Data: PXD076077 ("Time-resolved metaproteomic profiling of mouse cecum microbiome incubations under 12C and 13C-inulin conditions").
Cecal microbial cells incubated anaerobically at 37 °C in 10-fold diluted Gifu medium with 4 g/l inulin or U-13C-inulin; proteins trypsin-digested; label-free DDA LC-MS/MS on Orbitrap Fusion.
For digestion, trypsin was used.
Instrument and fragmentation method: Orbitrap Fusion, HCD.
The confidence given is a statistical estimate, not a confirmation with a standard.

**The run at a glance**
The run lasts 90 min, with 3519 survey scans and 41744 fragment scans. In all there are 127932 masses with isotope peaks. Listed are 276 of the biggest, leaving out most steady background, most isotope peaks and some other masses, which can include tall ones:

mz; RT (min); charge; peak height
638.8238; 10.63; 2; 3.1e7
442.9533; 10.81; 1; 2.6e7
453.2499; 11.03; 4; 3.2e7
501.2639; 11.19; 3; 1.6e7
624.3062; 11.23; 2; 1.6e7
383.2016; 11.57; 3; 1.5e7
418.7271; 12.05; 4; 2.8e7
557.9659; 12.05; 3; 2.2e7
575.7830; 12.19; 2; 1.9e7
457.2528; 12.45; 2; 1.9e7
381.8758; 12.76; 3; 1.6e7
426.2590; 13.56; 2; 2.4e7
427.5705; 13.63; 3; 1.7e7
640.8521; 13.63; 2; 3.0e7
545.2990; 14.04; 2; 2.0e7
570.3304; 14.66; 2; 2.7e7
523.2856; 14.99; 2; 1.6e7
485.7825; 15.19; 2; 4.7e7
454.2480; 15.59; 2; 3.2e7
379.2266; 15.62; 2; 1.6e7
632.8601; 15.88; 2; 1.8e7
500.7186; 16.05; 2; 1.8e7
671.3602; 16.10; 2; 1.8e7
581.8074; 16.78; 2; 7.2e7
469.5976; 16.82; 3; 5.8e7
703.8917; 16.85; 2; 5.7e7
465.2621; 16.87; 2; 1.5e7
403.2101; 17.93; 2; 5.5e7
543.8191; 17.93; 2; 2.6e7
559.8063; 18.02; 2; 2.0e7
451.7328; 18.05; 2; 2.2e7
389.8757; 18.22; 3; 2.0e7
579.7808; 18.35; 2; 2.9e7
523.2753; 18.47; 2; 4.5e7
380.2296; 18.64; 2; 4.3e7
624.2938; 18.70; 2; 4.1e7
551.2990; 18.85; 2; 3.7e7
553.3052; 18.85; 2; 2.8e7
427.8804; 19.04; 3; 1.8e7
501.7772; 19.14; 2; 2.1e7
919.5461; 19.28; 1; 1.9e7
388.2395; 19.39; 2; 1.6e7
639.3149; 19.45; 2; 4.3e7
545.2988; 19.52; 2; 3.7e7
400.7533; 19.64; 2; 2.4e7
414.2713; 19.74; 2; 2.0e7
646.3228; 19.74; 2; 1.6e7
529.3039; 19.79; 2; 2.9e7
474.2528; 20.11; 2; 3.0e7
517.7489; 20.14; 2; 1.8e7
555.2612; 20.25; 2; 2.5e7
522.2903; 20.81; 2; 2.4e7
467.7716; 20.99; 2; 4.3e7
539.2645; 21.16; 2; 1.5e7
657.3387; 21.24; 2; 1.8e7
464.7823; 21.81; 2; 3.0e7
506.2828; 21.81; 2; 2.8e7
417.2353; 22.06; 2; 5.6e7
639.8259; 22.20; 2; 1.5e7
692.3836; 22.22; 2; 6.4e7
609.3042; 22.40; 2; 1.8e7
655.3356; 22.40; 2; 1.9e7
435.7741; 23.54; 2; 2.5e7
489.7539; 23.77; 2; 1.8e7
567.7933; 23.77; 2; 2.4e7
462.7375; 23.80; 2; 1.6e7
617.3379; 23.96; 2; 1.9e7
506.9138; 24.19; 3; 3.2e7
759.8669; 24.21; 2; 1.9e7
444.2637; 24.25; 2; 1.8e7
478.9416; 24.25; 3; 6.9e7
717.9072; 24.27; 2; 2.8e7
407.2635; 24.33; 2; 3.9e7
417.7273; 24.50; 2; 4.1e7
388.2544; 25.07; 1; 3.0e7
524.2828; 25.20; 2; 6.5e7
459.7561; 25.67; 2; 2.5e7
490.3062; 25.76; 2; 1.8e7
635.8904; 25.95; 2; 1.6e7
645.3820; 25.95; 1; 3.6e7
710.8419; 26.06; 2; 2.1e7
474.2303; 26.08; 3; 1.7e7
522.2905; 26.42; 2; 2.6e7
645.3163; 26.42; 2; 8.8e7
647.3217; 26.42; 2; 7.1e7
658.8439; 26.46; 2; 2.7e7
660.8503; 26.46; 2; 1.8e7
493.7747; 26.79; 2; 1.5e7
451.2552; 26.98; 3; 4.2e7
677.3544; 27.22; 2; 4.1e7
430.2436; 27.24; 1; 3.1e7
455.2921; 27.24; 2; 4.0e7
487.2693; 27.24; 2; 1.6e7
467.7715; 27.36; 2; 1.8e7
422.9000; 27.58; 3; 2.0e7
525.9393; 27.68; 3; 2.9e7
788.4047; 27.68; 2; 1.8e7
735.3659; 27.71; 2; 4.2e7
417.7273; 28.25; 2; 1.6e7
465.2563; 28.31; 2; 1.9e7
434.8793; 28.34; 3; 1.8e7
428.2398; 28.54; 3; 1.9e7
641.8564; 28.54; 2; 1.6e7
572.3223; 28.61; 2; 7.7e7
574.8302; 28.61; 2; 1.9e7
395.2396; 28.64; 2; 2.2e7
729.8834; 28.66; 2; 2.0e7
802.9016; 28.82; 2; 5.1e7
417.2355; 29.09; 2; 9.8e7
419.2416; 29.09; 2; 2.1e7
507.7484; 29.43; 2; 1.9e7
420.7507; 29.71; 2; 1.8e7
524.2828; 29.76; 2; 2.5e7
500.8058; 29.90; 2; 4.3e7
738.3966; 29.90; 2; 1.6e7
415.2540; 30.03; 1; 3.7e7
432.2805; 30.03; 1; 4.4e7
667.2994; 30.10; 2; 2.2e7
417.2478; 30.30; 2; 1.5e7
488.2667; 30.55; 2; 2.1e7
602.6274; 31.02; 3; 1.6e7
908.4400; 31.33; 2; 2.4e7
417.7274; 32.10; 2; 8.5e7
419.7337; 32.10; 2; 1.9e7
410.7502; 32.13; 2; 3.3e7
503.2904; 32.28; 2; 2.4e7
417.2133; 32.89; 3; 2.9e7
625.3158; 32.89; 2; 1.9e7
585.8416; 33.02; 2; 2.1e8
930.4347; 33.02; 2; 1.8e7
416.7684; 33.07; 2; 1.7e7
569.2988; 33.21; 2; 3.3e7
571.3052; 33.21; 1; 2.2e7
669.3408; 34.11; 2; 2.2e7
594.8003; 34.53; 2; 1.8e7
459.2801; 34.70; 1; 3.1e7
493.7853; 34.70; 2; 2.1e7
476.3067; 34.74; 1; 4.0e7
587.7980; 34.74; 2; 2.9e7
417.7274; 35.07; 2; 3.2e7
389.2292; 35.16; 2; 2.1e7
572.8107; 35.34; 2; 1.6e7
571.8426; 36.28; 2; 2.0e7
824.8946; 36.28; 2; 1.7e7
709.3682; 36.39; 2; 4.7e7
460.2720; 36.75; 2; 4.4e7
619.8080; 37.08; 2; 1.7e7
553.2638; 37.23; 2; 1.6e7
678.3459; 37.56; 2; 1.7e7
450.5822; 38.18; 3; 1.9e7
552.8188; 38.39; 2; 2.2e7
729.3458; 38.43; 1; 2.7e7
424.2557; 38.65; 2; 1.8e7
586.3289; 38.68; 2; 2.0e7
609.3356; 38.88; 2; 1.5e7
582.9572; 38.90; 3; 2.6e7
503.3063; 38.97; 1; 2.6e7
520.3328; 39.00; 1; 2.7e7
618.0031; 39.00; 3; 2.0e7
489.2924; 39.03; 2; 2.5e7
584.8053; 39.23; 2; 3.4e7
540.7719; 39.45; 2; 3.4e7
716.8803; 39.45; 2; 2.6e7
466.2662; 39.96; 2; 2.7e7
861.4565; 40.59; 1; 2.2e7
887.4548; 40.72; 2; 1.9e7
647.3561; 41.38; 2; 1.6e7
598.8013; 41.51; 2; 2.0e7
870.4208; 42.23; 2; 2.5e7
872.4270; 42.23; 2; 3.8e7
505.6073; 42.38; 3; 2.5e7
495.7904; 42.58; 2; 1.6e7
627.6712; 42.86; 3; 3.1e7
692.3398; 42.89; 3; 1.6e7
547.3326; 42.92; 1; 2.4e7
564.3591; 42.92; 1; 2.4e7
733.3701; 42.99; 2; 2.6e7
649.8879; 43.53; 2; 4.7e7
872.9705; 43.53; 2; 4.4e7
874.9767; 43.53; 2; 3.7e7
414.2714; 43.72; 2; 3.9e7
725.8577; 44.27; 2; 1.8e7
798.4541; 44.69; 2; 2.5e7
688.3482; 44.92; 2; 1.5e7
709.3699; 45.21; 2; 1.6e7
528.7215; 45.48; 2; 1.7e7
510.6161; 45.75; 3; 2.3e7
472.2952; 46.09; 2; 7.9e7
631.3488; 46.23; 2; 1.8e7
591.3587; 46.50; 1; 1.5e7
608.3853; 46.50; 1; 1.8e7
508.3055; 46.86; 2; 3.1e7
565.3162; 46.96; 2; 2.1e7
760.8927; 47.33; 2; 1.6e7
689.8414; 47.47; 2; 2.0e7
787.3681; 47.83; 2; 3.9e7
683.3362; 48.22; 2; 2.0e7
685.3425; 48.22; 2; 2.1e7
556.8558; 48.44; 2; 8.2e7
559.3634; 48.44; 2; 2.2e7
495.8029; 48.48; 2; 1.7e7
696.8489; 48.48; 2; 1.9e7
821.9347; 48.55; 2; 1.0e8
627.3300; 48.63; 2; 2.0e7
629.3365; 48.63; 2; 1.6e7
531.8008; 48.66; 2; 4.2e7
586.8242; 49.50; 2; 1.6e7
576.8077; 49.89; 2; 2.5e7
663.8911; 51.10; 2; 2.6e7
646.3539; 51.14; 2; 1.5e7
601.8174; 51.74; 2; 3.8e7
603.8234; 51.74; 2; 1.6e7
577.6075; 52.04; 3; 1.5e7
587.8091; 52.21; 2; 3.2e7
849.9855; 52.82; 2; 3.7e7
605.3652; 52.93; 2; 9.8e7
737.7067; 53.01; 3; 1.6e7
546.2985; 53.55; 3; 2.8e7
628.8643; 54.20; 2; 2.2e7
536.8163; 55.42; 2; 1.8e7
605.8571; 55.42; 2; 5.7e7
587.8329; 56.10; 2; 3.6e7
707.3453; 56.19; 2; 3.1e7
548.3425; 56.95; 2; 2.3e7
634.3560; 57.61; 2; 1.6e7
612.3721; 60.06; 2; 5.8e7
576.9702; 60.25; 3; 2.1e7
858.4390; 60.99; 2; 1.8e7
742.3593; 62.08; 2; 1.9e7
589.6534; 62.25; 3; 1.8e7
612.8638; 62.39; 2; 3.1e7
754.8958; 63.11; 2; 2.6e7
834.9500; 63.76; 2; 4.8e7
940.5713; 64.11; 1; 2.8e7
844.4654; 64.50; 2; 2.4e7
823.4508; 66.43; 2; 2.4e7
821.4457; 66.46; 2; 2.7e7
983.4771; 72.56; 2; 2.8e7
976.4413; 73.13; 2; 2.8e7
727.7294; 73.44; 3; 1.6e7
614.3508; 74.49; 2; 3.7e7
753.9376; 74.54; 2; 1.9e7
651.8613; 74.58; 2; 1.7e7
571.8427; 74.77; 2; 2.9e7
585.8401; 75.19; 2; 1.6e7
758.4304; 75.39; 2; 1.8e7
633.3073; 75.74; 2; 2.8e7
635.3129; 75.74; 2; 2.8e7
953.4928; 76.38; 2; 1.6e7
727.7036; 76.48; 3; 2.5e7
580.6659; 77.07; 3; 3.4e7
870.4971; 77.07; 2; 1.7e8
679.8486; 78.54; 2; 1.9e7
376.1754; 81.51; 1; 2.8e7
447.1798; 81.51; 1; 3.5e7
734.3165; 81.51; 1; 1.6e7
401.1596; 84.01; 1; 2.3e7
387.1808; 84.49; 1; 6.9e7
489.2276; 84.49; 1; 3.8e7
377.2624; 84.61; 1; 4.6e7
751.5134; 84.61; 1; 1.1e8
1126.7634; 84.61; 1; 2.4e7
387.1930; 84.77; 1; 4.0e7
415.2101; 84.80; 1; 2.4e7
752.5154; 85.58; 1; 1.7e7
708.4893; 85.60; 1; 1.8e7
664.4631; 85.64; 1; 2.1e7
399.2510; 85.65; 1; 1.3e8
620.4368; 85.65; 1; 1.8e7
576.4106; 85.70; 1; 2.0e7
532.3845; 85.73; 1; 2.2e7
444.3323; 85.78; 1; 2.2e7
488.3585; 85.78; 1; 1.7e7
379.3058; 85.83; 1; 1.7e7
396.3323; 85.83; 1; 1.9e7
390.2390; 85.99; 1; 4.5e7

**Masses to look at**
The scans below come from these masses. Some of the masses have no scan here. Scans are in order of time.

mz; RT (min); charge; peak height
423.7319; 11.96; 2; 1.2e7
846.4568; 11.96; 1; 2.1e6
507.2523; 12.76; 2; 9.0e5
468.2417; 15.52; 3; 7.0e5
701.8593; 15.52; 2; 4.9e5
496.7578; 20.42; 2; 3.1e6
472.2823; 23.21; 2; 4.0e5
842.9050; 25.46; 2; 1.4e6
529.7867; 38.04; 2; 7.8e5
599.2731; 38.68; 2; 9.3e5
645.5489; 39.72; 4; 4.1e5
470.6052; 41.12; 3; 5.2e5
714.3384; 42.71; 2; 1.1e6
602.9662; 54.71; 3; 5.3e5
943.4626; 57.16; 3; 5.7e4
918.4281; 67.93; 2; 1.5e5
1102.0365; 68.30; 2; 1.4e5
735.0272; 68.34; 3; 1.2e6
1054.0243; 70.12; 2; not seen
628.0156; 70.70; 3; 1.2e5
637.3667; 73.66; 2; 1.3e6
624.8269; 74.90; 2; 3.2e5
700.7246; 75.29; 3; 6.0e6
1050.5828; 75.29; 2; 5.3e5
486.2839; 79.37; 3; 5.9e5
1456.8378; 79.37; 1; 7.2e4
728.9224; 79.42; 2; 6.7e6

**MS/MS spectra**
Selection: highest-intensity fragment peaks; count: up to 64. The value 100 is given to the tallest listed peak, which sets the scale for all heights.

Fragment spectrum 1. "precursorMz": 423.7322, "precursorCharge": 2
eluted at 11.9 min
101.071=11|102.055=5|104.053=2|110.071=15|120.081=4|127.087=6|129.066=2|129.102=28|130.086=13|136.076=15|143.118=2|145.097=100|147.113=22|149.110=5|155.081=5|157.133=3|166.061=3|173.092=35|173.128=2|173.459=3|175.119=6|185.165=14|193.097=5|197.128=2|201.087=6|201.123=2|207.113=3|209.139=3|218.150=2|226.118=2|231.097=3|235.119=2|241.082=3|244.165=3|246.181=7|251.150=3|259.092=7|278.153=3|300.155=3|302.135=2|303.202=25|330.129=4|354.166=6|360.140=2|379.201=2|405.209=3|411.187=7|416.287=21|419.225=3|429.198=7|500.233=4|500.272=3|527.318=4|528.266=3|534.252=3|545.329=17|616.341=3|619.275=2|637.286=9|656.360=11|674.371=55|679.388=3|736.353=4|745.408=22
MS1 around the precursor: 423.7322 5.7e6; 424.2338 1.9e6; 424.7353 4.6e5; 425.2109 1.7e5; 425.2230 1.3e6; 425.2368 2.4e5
Assignment: TAEELGVK (99%)
What each peak is: [(102.055, "immonium E"), (129.102, "y1-18"), (130.086, "y1-17"), (145.097, "a2"), (147.113, "y1"), (155.081, "b2-18"), (173.092, "b2"), (201.087, "AE internal"), (231.097, "EE-28 internal"), (241.082, "EE-18 internal"), (246.181, "y2"), (259.092, "EE internal"), (300.155, "ELG internal"), (302.135, "b3"), (303.202, "y3"), (330.129, "AEE internal"), (416.287, "y4"), (429.198, "EELG internal"), (527.318, "y5-18"), (545.329, "y5"), (656.360, "y6-18"), (674.371, "y6"), (745.408, "y7")]

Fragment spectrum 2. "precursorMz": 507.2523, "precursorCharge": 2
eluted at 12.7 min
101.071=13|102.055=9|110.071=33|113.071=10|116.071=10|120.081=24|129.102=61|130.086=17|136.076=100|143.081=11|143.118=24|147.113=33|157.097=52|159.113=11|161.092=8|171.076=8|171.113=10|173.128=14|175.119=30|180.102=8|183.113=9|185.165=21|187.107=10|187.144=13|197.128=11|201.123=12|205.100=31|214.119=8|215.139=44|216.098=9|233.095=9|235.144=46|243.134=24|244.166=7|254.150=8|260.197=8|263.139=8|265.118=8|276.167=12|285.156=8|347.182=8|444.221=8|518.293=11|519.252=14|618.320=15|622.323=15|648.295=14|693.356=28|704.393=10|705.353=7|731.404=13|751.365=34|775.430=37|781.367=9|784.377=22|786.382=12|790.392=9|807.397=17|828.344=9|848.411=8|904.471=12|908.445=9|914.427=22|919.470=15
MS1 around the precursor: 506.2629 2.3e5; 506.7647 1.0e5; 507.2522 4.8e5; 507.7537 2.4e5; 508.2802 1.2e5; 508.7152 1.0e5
Assignment: VYETC[Carbamidomethyl]TIK (99%)
What each peak is: [(102.055, "immonium E"), (129.102, "y1-18"), (130.086, "y1-17"), (136.076, "immonium Y"), (147.113, "y1"), (235.144, "a2"), (260.197, "y2"), (263.139, "b2"), (622.323, "y5"), (751.365, "y6"), (914.427, "y7")]

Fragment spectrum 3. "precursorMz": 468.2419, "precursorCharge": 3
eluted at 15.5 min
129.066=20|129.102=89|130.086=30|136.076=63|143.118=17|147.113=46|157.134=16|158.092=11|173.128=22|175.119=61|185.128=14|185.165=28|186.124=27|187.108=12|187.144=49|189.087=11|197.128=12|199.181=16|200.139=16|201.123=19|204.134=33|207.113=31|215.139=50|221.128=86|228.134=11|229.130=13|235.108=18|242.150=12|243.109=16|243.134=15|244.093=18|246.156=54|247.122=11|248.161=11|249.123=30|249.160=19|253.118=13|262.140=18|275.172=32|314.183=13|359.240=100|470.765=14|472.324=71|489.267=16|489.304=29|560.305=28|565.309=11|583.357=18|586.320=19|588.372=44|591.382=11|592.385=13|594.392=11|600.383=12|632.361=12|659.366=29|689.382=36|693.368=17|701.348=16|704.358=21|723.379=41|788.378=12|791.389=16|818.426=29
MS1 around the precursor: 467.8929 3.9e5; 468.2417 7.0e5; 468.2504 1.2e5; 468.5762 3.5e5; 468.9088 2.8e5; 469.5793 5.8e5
Assignment: AKNEMNDQLIAR (99%)
What each peak is: [(158.092, "y1-17"), (175.119, "y1"), (200.139, "b2"), (229.130, "y2-17"), (246.156, "y2"), (314.183, "b3"), (359.240, "y3"), (472.324, "y4"), (583.357, "y5-17"), (600.383, "y5")]

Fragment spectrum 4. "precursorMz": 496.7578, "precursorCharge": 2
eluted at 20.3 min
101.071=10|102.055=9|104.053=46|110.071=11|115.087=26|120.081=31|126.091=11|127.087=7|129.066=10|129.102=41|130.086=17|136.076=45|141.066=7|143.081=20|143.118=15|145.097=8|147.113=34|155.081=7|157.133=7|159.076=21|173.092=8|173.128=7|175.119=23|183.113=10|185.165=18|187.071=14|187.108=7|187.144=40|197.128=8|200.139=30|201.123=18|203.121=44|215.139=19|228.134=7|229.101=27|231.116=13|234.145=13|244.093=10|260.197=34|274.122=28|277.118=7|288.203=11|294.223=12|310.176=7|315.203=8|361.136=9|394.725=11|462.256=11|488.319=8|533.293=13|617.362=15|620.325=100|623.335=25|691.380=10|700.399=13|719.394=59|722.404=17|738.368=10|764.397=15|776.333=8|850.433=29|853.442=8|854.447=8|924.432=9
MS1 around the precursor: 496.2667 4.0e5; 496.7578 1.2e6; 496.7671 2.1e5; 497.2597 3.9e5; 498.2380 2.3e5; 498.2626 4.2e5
Assignment: AAMVSASDLK (99%)
What each peak is: [(104.053, "immonium M"), (115.087, "a2"), (129.102, "y1-18"), (130.086, "y1-17"), (143.081, "b2"), (147.113, "y1"), (260.197, "y2"), (274.122, "b3"), (361.136, "SASD internal"), (462.256, "y4"), (533.293, "y5"), (620.325, "y6"), (719.394, "y7"), (850.433, "y8")]

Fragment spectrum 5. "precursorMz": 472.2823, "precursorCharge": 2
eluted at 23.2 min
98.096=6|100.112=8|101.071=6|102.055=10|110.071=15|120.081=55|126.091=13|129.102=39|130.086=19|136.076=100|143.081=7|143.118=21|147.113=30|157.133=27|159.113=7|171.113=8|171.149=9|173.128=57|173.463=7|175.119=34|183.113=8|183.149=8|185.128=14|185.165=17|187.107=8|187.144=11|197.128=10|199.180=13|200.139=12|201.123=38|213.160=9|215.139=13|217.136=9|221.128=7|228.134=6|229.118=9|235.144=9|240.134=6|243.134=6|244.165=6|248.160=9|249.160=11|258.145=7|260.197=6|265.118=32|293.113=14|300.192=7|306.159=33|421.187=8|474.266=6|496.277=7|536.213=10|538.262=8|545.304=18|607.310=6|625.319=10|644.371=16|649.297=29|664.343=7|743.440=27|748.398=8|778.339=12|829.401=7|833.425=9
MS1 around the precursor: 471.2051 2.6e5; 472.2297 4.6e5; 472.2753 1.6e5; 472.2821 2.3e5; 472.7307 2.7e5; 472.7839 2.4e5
Assignment: TVVVAIADR (99%)
What each peak is: [(173.128, "a2"), (175.119, "y1"), (183.113, "b2-18"), (201.123, "b2"), (300.192, "b3"), (474.266, "y4"), (545.304, "y5"), (644.371, "y6"), (743.440, "y7")]

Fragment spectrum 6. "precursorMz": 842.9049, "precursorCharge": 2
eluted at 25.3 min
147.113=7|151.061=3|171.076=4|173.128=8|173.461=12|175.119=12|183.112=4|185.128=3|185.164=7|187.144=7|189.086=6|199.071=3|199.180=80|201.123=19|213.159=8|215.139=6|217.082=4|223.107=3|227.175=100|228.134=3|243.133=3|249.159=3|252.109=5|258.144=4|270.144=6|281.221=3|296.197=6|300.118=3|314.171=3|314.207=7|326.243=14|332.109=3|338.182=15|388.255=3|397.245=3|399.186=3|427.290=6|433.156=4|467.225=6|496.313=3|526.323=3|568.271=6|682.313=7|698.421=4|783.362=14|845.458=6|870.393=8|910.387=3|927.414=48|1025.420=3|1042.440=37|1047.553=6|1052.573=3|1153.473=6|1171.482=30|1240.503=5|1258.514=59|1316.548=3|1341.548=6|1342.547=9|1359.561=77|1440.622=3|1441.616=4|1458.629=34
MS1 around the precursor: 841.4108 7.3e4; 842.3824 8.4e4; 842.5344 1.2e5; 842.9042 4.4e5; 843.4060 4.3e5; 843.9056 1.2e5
Assignment: ILVTSEDGSTNTEYR (99%)
What each peak is: [(171.076, "TS-18 internal"), (173.128, "VT-28 internal"), (175.119, "y1"), (183.112, "VT-18 internal"), (185.164, "LV-28 internal"), (189.086, "TS internal"), (199.071, "SE-18 internal"), (199.180, "a2"), (201.123, "VT internal"), (213.159, "LV internal"), (217.082, "SE internal"), (227.175, "b2"), (296.197, "LVT-18 internal"), (314.207, "LVT internal"), (326.243, "b3"), (332.109, "SED internal"), (338.182, "y2"), (427.290, "b4"), (433.156, "TSED internal"), (467.225, "y3"), (496.313, "b5-18"), (568.271, "y4"), (682.313, "y5"), (783.362, "y6"), (870.393, "y7"), (910.387, "y8-17"), (927.414, "y8"), (1025.420, "y9-17"), (1042.440, "y9"), (1153.473, "y10-18"), (1171.482, "y10"), (1240.503, "y11-18"), (1258.514, "y11"), (1341.548, "y12-18"), (1342.547, "y12-17"), (1359.561, "y12"), (1440.622, "y13-18"), (1441.616, "y13-17"), (1458.629, "y13")]

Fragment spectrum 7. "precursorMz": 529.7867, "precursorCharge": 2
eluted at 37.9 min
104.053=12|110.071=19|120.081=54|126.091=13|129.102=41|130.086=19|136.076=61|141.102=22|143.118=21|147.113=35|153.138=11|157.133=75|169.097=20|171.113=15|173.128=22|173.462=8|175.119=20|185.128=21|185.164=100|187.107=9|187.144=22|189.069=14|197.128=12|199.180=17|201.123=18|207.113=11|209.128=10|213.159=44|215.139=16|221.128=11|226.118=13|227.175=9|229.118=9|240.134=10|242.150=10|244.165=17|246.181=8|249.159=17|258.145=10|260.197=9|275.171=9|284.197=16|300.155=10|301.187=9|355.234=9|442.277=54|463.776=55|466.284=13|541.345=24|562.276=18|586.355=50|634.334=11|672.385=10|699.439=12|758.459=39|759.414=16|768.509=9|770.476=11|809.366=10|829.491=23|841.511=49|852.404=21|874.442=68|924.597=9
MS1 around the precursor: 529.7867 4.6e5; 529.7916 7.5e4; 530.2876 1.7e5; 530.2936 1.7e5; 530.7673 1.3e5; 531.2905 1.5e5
Assignment: AIDSMVPIGR (90%)
What each peak is: [(104.053, "immonium M"), (157.133, "a2"), (175.119, "y1"), (185.128, "b2"), (300.155, "b3"), (442.277, "y4"), (541.345, "y5"), (672.385, "y6"), (759.414, "y7"), (874.442, "y8")]

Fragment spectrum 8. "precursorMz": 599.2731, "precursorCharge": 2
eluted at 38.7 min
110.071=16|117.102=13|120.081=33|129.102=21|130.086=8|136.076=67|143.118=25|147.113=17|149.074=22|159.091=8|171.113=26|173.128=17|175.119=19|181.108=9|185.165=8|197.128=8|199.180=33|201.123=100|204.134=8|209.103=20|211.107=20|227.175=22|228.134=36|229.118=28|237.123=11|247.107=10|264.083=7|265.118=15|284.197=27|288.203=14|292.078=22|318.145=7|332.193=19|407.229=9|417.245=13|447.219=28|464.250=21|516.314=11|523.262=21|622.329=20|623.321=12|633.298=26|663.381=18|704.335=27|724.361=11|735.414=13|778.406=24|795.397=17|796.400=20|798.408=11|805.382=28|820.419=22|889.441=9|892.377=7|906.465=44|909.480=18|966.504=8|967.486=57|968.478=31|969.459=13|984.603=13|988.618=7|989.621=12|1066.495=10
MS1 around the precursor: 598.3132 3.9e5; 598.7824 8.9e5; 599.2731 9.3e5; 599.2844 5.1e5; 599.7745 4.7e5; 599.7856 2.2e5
Assignment: MC[Carbamidomethyl]QDFVELR (99%)
What each peak is: [(120.081, "immonium F"), (175.119, "y1"), (264.083, "a2"), (288.203, "y2"), (292.078, "b2"), (332.193, "y5^2"), (417.245, "y3"), (516.314, "y4"), (663.381, "y5"), (778.406, "y6"), (889.441, "y7-17"), (906.465, "y7"), (1066.495, "y8")]

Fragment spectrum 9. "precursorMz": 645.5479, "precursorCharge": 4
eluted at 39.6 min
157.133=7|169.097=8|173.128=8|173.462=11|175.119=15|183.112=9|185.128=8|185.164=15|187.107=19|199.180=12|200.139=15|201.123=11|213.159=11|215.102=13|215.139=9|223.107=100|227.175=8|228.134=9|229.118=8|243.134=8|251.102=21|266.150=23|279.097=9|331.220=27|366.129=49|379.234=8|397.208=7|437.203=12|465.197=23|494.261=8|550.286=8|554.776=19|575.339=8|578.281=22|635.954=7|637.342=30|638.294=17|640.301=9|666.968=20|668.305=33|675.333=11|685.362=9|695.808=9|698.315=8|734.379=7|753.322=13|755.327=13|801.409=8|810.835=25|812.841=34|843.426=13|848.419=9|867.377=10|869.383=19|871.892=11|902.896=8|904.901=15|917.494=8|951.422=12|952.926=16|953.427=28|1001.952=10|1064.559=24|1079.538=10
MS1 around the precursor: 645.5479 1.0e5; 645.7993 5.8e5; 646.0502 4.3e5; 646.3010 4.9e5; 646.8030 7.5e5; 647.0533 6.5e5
Assignment: SYDVLPPAIDDDNEYSQAHDRR picked at isotope +3 (99%)
What each peak is: [(157.133, "AI-28 internal"), (169.097, "PA internal"), (175.119, "y1"), (185.128, "AI internal"), (185.164, "VL-28 internal"), (187.107, "DV-28 internal"), (201.123, "ID-28 internal"), (213.159, "VL internal"), (215.102, "DV internal"), (223.107, "a2"), (229.118, "ID internal"), (251.102, "b2"), (266.150, "PPA internal"), (279.097, "YD internal"), (331.220, "y2"), (366.129, "b3"), (379.234, "LPPA internal"), (397.208, "PAID internal"), (437.203, "a4"), (465.197, "b4"), (494.261, "PPAID internal"), (550.286, "a5"), (578.281, "b5"), (638.294, "y10^2"), (666.968, "y17^3"), (675.333, "b6"), (695.808, "y11^2"), (753.322, "y12^2"), (810.835, "y13^2"), (843.426, "b8"), (867.377, "y14^2"), (902.896, "y15^2"), (951.422, "y16^2")]

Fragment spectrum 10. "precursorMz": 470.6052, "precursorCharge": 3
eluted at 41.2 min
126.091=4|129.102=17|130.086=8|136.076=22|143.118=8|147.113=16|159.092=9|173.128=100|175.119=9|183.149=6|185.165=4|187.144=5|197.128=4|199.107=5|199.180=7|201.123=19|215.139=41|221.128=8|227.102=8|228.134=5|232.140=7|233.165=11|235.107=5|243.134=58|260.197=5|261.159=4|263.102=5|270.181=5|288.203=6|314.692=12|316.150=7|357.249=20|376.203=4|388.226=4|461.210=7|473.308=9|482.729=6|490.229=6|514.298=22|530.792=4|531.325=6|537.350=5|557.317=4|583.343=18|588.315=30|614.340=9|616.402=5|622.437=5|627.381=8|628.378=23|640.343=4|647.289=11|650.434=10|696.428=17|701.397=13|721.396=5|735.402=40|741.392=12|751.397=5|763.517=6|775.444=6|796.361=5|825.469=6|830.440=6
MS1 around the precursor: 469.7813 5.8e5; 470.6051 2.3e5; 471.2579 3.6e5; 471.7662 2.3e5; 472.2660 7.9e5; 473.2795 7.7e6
Assignment: VIRPAILWNDGR (90%)
What each peak is: [(159.092, "immonium W"), (175.119, "y1"), (185.165, "a2"), (232.140, "y2"), (461.210, "y4"), (537.350, "b5"), (622.437, "a6"), (647.289, "y5"), (650.434, "b6"), (763.517, "b7")]

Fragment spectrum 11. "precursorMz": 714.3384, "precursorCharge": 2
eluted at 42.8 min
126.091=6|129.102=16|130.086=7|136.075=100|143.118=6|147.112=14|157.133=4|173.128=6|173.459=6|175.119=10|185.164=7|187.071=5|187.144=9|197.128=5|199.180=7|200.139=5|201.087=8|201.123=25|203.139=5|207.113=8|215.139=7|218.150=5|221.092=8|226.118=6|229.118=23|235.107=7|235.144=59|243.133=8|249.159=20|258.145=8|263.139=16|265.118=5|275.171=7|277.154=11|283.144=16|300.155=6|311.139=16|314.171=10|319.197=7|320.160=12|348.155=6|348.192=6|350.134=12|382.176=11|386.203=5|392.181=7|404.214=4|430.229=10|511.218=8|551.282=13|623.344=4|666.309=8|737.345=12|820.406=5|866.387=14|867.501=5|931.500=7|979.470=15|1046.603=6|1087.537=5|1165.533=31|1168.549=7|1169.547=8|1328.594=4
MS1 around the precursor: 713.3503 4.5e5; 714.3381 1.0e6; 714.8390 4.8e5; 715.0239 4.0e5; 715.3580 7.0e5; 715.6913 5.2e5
Assignment: VYGELEADFEQK (99%)
What each peak is: [(129.102, "y1-18"), (130.086, "y1-17"), (136.075, "immonium Y"), (147.112, "y1"), (187.071, "GE internal"), (201.087, "EA internal"), (215.139, "EL-28 internal"), (221.092, "YG internal"), (235.144, "a2"), (243.133, "EL internal"), (258.145, "y2-17"), (263.139, "b2"), (275.171, "y2"), (300.155, "GEL internal"), (314.171, "LEA internal"), (320.160, "b3"), (350.134, "YGE internal"), (386.203, "y3-18"), (404.214, "y3"), (551.282, "y4"), (666.309, "y5"), (737.345, "y6"), (866.387, "y7"), (979.470, "y8"), (1165.533, "y10"), (1328.594, "y11")]

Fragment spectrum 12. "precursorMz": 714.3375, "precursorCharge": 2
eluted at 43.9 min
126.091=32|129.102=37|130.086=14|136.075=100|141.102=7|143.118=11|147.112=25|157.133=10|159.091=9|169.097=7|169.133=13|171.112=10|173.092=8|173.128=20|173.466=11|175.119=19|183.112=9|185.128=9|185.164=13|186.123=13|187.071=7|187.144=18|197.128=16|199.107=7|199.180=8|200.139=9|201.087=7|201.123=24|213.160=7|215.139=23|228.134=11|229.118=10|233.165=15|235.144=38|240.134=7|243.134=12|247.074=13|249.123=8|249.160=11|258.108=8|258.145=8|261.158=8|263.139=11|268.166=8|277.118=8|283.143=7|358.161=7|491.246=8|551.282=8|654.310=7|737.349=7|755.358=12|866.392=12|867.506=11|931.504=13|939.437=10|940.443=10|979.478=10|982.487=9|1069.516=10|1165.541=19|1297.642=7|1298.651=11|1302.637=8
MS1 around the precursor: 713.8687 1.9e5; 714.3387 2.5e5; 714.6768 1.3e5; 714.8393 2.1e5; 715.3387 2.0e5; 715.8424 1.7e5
Same precursor as scan 11. Shared peaks include scan 11's b2, y1, y4, y6, y7, y8 and y10.
Assignment: VYGELEADFEQK (99%)
What each peak is: [(129.102, "y1-18"), (130.086, "y1-17"), (136.075, "immonium Y"), (147.112, "y1"), (235.144, "a2"), (258.145, "y2-17"), (263.139, "b2"), (551.282, "y4"), (737.349, "y6"), (866.392, "y7"), (979.478, "y8"), (1165.541, "y10")]

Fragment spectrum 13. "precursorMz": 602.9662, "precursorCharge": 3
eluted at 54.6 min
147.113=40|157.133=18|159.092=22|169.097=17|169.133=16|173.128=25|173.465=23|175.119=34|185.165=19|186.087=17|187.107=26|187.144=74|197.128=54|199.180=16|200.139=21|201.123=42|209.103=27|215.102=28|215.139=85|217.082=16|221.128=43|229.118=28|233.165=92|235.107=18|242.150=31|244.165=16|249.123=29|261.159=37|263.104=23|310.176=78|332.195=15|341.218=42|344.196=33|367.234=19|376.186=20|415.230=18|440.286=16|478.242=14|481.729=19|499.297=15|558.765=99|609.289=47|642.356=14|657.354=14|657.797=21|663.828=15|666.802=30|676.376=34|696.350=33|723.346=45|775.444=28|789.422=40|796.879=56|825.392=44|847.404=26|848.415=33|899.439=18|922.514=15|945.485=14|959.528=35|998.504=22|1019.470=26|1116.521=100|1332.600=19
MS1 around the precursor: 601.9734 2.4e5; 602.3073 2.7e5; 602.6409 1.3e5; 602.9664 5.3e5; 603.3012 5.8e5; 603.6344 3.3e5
Assignment: ITFLDTPGHEAFTAMR (75%); or LTFLDTPGHEAFTAMR (20%)
What each peak is (first sequence): [(175.119, "y1"), (187.144, "a2"), (197.128, "b2-18"), (201.123, "LD-28 internal"), (215.139, "b2"), (217.082, "DT internal"), (221.128, "TF-28 internal"), (229.118, "LD internal"), (233.165, "FL-28 internal"), (249.123, "TF internal"), (261.159, "FL internal"), (344.196, "b3-18"), (376.186, "FLD internal"), (478.242, "y4"), (481.729, "y8^2"), (558.765, "y10^2"), (609.289, "y11^2"), (657.797, "y12-18^2"), (666.802, "y12^2"), (696.350, "y6"), (723.346, "y13^2"), (796.879, "y14^2"), (825.392, "y7"), (847.404, "y15^2"), (1019.470, "y9"), (1116.521, "y10"), (1332.600, "y12")]

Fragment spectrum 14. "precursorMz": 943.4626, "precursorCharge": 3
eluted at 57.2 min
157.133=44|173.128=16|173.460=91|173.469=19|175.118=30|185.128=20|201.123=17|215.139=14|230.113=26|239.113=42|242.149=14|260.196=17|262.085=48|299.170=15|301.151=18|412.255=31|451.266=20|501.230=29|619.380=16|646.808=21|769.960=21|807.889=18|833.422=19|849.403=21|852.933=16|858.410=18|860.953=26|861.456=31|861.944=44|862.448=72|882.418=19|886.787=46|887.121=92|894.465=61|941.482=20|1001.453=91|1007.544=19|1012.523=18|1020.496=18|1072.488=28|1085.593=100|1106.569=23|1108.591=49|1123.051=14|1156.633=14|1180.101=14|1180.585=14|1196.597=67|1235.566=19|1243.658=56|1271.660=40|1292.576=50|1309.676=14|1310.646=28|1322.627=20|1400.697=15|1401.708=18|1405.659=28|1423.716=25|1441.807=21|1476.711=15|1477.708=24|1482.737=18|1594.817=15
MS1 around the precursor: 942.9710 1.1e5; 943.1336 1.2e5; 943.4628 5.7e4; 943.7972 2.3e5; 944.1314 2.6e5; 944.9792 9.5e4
Assignment: AIAEAE[Methyl]AYHGPSLVIGYAPC[Carbamidomethyl]EMHSIK (15%); or AIAE[Methyl]AEAYHGPSLVIGYAPC[Carbamidomethyl]EMHSIK (15%)
What each peak is (first sequence): [(157.133, "a2"), (185.128, "b2"), (260.196, "y2"), (501.230, "y8^2"), (858.410, "y23^3"), (1001.453, "y8"), (1072.488, "y9"), (1292.576, "y11"), (1322.627, "y24^2"), (1405.659, "y12"), (1423.716, "b14")]

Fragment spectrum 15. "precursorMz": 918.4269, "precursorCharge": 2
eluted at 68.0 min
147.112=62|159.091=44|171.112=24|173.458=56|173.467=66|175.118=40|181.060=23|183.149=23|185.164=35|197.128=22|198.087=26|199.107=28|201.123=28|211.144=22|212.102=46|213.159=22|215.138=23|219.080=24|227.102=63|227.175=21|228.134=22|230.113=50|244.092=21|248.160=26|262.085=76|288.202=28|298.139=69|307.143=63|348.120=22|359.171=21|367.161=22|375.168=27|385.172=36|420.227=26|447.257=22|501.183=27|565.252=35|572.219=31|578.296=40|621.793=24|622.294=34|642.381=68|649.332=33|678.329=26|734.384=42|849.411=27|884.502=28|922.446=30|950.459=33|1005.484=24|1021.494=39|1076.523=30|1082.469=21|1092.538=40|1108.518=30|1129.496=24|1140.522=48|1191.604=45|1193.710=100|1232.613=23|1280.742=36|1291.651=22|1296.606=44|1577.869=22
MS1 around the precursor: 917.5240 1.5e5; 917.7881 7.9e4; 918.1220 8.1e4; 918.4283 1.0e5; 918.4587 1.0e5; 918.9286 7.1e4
Assignment: GATFYGVAM[Oxidation]C[Carbamidomethyl]LTQIC[Carbamidomethyl]K (99%)
What each peak is: [(147.112, "y1"), (212.102, "b3-18"), (230.113, "b3"), (307.143, "y2"), (359.171, "b4-18"), (420.227, "y3"), (649.332, "y5"), (678.329, "b7-18"), (922.446, "y7"), (1005.484, "y8-64"), (1076.523, "y9-64"), (1140.522, "y9"), (1232.613, "y11-64"), (1296.606, "y11")]

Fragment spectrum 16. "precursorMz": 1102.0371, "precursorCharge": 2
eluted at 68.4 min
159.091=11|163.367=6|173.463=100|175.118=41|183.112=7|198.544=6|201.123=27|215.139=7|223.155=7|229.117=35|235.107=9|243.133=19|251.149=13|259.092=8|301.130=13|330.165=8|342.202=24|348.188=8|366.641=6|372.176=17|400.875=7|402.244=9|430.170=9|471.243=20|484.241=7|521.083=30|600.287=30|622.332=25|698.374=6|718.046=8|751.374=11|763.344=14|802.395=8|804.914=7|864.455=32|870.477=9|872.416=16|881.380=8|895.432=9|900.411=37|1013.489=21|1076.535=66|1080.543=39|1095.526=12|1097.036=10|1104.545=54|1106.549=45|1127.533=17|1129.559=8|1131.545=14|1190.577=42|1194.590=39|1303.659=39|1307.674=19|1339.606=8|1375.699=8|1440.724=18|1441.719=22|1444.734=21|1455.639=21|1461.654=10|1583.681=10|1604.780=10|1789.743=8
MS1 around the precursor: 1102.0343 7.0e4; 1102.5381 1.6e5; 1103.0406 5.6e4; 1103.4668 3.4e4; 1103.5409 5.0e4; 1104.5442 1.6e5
Assignment: DLIEEYHLNPDLEGYNLR (99%)
What each peak is: [(175.118, "y1"), (201.123, "a2"), (215.139, "IE-28 internal"), (223.155, "HL-28 internal"), (229.117, "b2"), (243.133, "IE internal"), (251.149, "HL internal"), (259.092, "EE internal"), (301.130, "YH internal"), (342.202, "b3"), (372.176, "IEE internal"), (402.244, "y3"), (430.170, "EYH internal"), (471.243, "b4"), (600.287, "b5"), (622.332, "y5"), (751.374, "y6"), (763.344, "b6"), (802.395, "y13^2"), (864.455, "y7"), (872.416, "a7"), (900.411, "b7"), (1013.489, "b8"), (1076.535, "y9"), (1127.533, "b9"), (1190.577, "y10"), (1303.659, "y11"), (1339.606, "b11"), (1440.724, "y12"), (1441.719, "y12 M+1")]

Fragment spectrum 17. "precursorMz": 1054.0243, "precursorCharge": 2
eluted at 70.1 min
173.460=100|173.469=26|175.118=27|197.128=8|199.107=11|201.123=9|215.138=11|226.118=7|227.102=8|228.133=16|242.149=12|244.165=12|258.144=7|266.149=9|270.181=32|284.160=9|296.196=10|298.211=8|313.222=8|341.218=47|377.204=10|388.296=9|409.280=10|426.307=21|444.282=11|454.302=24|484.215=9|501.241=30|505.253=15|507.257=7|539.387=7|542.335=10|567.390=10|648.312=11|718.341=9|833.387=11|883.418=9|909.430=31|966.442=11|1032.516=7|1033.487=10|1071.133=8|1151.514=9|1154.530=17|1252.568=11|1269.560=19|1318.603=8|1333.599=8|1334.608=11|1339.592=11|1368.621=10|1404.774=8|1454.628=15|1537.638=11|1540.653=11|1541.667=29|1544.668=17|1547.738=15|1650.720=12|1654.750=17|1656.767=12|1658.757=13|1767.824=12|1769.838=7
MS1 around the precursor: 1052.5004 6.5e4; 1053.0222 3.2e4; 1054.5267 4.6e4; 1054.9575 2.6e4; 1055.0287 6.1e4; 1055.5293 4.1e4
Assignment: GVLALLSDSTNAEANFPNDR picked at isotope +3 (90%)
What each peak is: [(175.118, "y1"), (270.181, "b3"), (298.211, "LAL internal"), (313.222, "a4"), (341.218, "b4"), (426.307, "a5"), (454.302, "b5"), (484.215, "y4-17"), (501.241, "y4"), (539.387, "a6"), (567.390, "b6"), (648.312, "y5"), (833.387, "y7"), (1537.638, "y14"), (1650.720, "y15")]

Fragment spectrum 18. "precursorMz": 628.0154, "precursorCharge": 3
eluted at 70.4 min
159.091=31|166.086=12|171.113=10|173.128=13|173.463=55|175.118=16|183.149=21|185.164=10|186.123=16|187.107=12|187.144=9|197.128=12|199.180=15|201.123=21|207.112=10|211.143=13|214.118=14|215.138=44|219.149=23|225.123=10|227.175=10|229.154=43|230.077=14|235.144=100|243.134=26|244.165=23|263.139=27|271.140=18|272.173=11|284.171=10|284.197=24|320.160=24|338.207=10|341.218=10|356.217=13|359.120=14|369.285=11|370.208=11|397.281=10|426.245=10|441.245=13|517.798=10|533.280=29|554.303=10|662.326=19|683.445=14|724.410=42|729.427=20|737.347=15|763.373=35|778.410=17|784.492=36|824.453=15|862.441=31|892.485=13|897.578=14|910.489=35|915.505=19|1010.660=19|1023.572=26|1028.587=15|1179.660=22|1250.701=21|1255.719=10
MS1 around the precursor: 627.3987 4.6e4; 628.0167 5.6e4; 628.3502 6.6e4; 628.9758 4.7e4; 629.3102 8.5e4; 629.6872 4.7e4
Assignment: VYGVNVAGVLWGIQAAHK (99%)
What each peak is: [(159.091, "immonium W"), (235.144, "a2"), (263.139, "b2"), (271.140, "GVN internal"), (284.171, "y2"), (320.160, "b3"), (341.218, "AGVL internal"), (370.208, "GVNV internal"), (426.245, "y4"), (554.303, "y5"), (724.410, "y7"), (910.489, "y8"), (1023.572, "y9"), (1179.660, "y11"), (1250.701, "y12")]

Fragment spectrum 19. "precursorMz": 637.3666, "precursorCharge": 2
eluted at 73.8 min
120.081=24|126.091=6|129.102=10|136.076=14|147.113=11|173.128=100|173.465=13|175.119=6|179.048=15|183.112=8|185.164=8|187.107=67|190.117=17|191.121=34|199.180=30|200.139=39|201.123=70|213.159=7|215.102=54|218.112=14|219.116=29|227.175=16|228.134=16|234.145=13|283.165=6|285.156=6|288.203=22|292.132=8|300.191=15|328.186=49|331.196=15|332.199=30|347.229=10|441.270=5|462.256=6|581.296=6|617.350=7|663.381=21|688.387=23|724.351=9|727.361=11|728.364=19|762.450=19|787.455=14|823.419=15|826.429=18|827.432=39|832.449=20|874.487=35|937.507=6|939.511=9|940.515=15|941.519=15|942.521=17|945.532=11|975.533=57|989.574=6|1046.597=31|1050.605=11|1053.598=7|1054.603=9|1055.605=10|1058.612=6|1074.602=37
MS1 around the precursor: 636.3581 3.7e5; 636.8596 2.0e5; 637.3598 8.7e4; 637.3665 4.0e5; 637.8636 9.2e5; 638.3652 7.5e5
Assignment: NLGNLVFIDLR (99%)
What each peak is: [(120.081, "immonium F"), (175.119, "y1"), (200.139, "a2"), (228.134, "b2"), (285.156, "b3"), (288.203, "y2"), (663.381, "y5"), (762.450, "y6"), (989.574, "y8"), (1046.597, "y9")]

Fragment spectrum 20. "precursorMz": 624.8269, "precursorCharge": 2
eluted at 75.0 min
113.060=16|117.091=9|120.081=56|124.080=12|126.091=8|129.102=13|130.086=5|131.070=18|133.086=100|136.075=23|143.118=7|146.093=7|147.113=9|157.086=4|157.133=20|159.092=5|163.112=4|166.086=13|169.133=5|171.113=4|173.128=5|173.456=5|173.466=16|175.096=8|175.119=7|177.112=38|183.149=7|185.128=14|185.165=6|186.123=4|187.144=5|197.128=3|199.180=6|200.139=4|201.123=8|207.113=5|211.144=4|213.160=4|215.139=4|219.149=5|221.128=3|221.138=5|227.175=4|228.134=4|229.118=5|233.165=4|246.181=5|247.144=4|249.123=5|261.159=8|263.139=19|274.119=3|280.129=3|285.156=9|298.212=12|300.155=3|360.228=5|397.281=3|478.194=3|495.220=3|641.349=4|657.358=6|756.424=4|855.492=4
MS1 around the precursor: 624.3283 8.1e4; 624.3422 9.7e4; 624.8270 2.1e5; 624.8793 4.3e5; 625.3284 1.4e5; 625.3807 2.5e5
Assignment: ALIVEDLTGGNF (99%)
What each peak is: [(120.081, "immonium F"), (157.133, "a2"), (166.086, "y1"), (185.128, "b2"), (280.129, "y2"), (298.212, "b3"), (397.281, "b4"), (478.194, "y5-17"), (495.220, "y5"), (641.349, "b6")]

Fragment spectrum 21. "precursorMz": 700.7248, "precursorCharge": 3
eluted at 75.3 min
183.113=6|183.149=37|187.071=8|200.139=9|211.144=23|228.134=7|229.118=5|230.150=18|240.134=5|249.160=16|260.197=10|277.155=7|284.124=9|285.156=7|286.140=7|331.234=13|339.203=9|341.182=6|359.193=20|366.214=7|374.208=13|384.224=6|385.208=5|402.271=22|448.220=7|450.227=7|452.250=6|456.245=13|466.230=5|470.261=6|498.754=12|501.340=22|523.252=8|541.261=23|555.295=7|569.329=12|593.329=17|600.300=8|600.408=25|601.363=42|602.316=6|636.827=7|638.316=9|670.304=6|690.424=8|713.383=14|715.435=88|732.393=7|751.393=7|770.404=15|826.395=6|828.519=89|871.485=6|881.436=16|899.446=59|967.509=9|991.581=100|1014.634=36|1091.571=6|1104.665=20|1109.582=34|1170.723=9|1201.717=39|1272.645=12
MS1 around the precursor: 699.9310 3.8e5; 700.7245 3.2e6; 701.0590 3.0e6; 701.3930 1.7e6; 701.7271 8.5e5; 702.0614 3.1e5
Assignment: TKEPGAQGEPLYLDVVAALK picked at isotope +1 (90%)
What each peak is: [(183.149, "PL-28 internal"), (187.071, "GE internal"), (211.144, "PL internal"), (229.118, "LD internal"), (230.150, "b2"), (249.160, "LY-28 internal"), (260.197, "y2"), (277.155, "LY internal"), (284.124, "EPG internal"), (331.234, "y3"), (341.182, "b3-18"), (359.193, "b3"), (374.208, "PLY internal"), (385.208, "DVVA internal"), (402.271, "y4"), (456.245, "b4"), (501.340, "y5"), (600.408, "y6"), (601.363, "y11^2"), (602.316, "PLYLD internal"), (715.435, "y7"), (828.519, "y8"), (991.581, "y9"), (1104.665, "y10"), (1201.717, "y11")]

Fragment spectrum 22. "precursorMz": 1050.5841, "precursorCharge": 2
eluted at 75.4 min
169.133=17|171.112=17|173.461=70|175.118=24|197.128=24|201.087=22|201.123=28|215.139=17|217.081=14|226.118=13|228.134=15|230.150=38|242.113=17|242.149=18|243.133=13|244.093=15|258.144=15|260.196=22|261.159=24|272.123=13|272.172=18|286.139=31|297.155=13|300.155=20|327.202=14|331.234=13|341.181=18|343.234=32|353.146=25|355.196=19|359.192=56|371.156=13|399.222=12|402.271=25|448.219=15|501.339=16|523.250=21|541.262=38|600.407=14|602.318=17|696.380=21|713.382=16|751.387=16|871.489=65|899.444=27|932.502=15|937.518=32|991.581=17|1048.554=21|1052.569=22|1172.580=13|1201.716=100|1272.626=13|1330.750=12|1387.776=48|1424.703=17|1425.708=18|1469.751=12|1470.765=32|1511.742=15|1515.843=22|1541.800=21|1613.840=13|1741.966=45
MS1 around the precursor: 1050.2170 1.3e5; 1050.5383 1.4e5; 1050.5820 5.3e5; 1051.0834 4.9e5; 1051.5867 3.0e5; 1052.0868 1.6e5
Assignment: TKEPGAQGEPLYLDVVAALK picked at isotope +1 (90%)
What each peak is: [(226.118, "PGA internal"), (230.150, "b2"), (242.149, "VAA internal"), (260.196, "y2"), (331.234, "y3"), (341.181, "b3-18"), (355.196, "KEP internal"), (359.192, "b3"), (402.271, "y4"), (501.339, "y5"), (600.407, "y6"), (602.318, "PLYLD internal"), (991.581, "y9"), (1201.716, "y11"), (1330.750, "y12"), (1387.776, "y13"), (1515.843, "y14")]

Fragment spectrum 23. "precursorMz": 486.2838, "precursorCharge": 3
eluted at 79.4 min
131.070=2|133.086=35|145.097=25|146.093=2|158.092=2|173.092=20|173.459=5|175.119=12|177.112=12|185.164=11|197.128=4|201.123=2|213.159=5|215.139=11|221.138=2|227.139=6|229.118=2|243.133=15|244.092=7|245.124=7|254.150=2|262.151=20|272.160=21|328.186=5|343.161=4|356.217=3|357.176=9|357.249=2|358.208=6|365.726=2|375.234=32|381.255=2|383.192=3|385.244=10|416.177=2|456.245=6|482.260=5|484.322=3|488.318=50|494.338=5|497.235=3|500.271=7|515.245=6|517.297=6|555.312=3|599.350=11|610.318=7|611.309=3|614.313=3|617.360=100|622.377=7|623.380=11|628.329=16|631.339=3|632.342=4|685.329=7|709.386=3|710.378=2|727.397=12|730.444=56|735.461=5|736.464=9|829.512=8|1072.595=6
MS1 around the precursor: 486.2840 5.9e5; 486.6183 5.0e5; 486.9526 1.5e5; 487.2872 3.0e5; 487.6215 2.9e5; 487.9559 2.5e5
Assignment: TAVIDQVIEILSR (99%)
What each peak is: [(145.097, "a2"), (158.092, "y1-17"), (173.092, "b2"), (175.119, "y1"), (185.164, "VI-28 internal"), (201.123, "LS internal"), (213.159, "VI internal"), (215.139, "IE-28 internal"), (229.118, "ID internal"), (243.133, "IE internal"), (244.092, "DQ internal"), (245.124, "y2-17"), (254.150, "b3-18"), (262.151, "y2"), (272.160, "b3"), (328.186, "VID internal"), (343.161, "DQV internal"), (356.217, "IEI internal"), (357.176, "IDQ internal"), (357.249, "a4"), (358.208, "y3-17"), (365.726, "y6^2"), (375.234, "y3"), (385.244, "b4"), (456.245, "VIDQ internal"), (482.260, "b5-18"), (488.318, "y4"), (500.271, "b5"), (599.350, "y5-18"), (610.318, "b6-18"), (611.309, "b6-17"), (617.360, "y5"), (628.329, "b6"), (709.386, "b7-18"), (727.397, "b7"), (730.444, "y6"), (829.512, "y7"), (1072.595, "y9")]

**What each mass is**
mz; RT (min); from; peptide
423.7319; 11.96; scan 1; TAEELGVK
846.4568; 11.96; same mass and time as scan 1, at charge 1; TAEELGVK
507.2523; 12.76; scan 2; VYETC[Carbamidomethyl]TIK
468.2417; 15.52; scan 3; AKNEMNDQLIAR
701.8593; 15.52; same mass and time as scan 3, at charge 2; AKNEMNDQLIAR
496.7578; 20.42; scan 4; AAMVSASDLK
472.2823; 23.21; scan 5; TVVVAIADR
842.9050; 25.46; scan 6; ILVTSEDGSTNTEYR
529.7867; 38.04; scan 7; AIDSMVPIGR
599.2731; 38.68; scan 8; MC[Carbamidomethyl]QDFVELR
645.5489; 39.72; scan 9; SYDVLPPAIDDDNEYSQAHDRR picked at isotope +3
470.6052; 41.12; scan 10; VIRPAILWNDGR
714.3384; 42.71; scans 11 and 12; VYGELEADFEQK
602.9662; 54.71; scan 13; ITFLDTPGHEAFTAMR (I or L uncertain)
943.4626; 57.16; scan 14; AIAEAE[Methyl]AYHGPSLVIGYAPC[Carbamidomethyl]EMHSIK (only a guess)
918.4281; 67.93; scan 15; GATFYGVAM[Oxidation]C[Carbamidomethyl]LTQIC[Carbamidomethyl]K
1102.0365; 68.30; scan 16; DLIEEYHLNPDLEGYNLR
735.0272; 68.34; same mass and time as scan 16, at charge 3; DLIEEYHLNPDLEGYNLR
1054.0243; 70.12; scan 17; GVLALLSDSTNAEANFPNDR picked at isotope +3
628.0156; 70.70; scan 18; VYGVNVAGVLWGIQAAHK
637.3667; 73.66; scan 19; NLGNLVFIDLR
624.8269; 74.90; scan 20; ALIVEDLTGGNF
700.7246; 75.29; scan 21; TKEPGAQGEPLYLDVVAALK picked at isotope +1
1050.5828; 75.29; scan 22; TKEPGAQGEPLYLDVVAALK picked at isotope +1
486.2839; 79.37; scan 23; TAVIDQVIEILSR
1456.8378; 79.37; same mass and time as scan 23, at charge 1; TAVIDQVIEILSR
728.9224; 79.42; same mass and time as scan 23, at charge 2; TAVIDQVIEILSR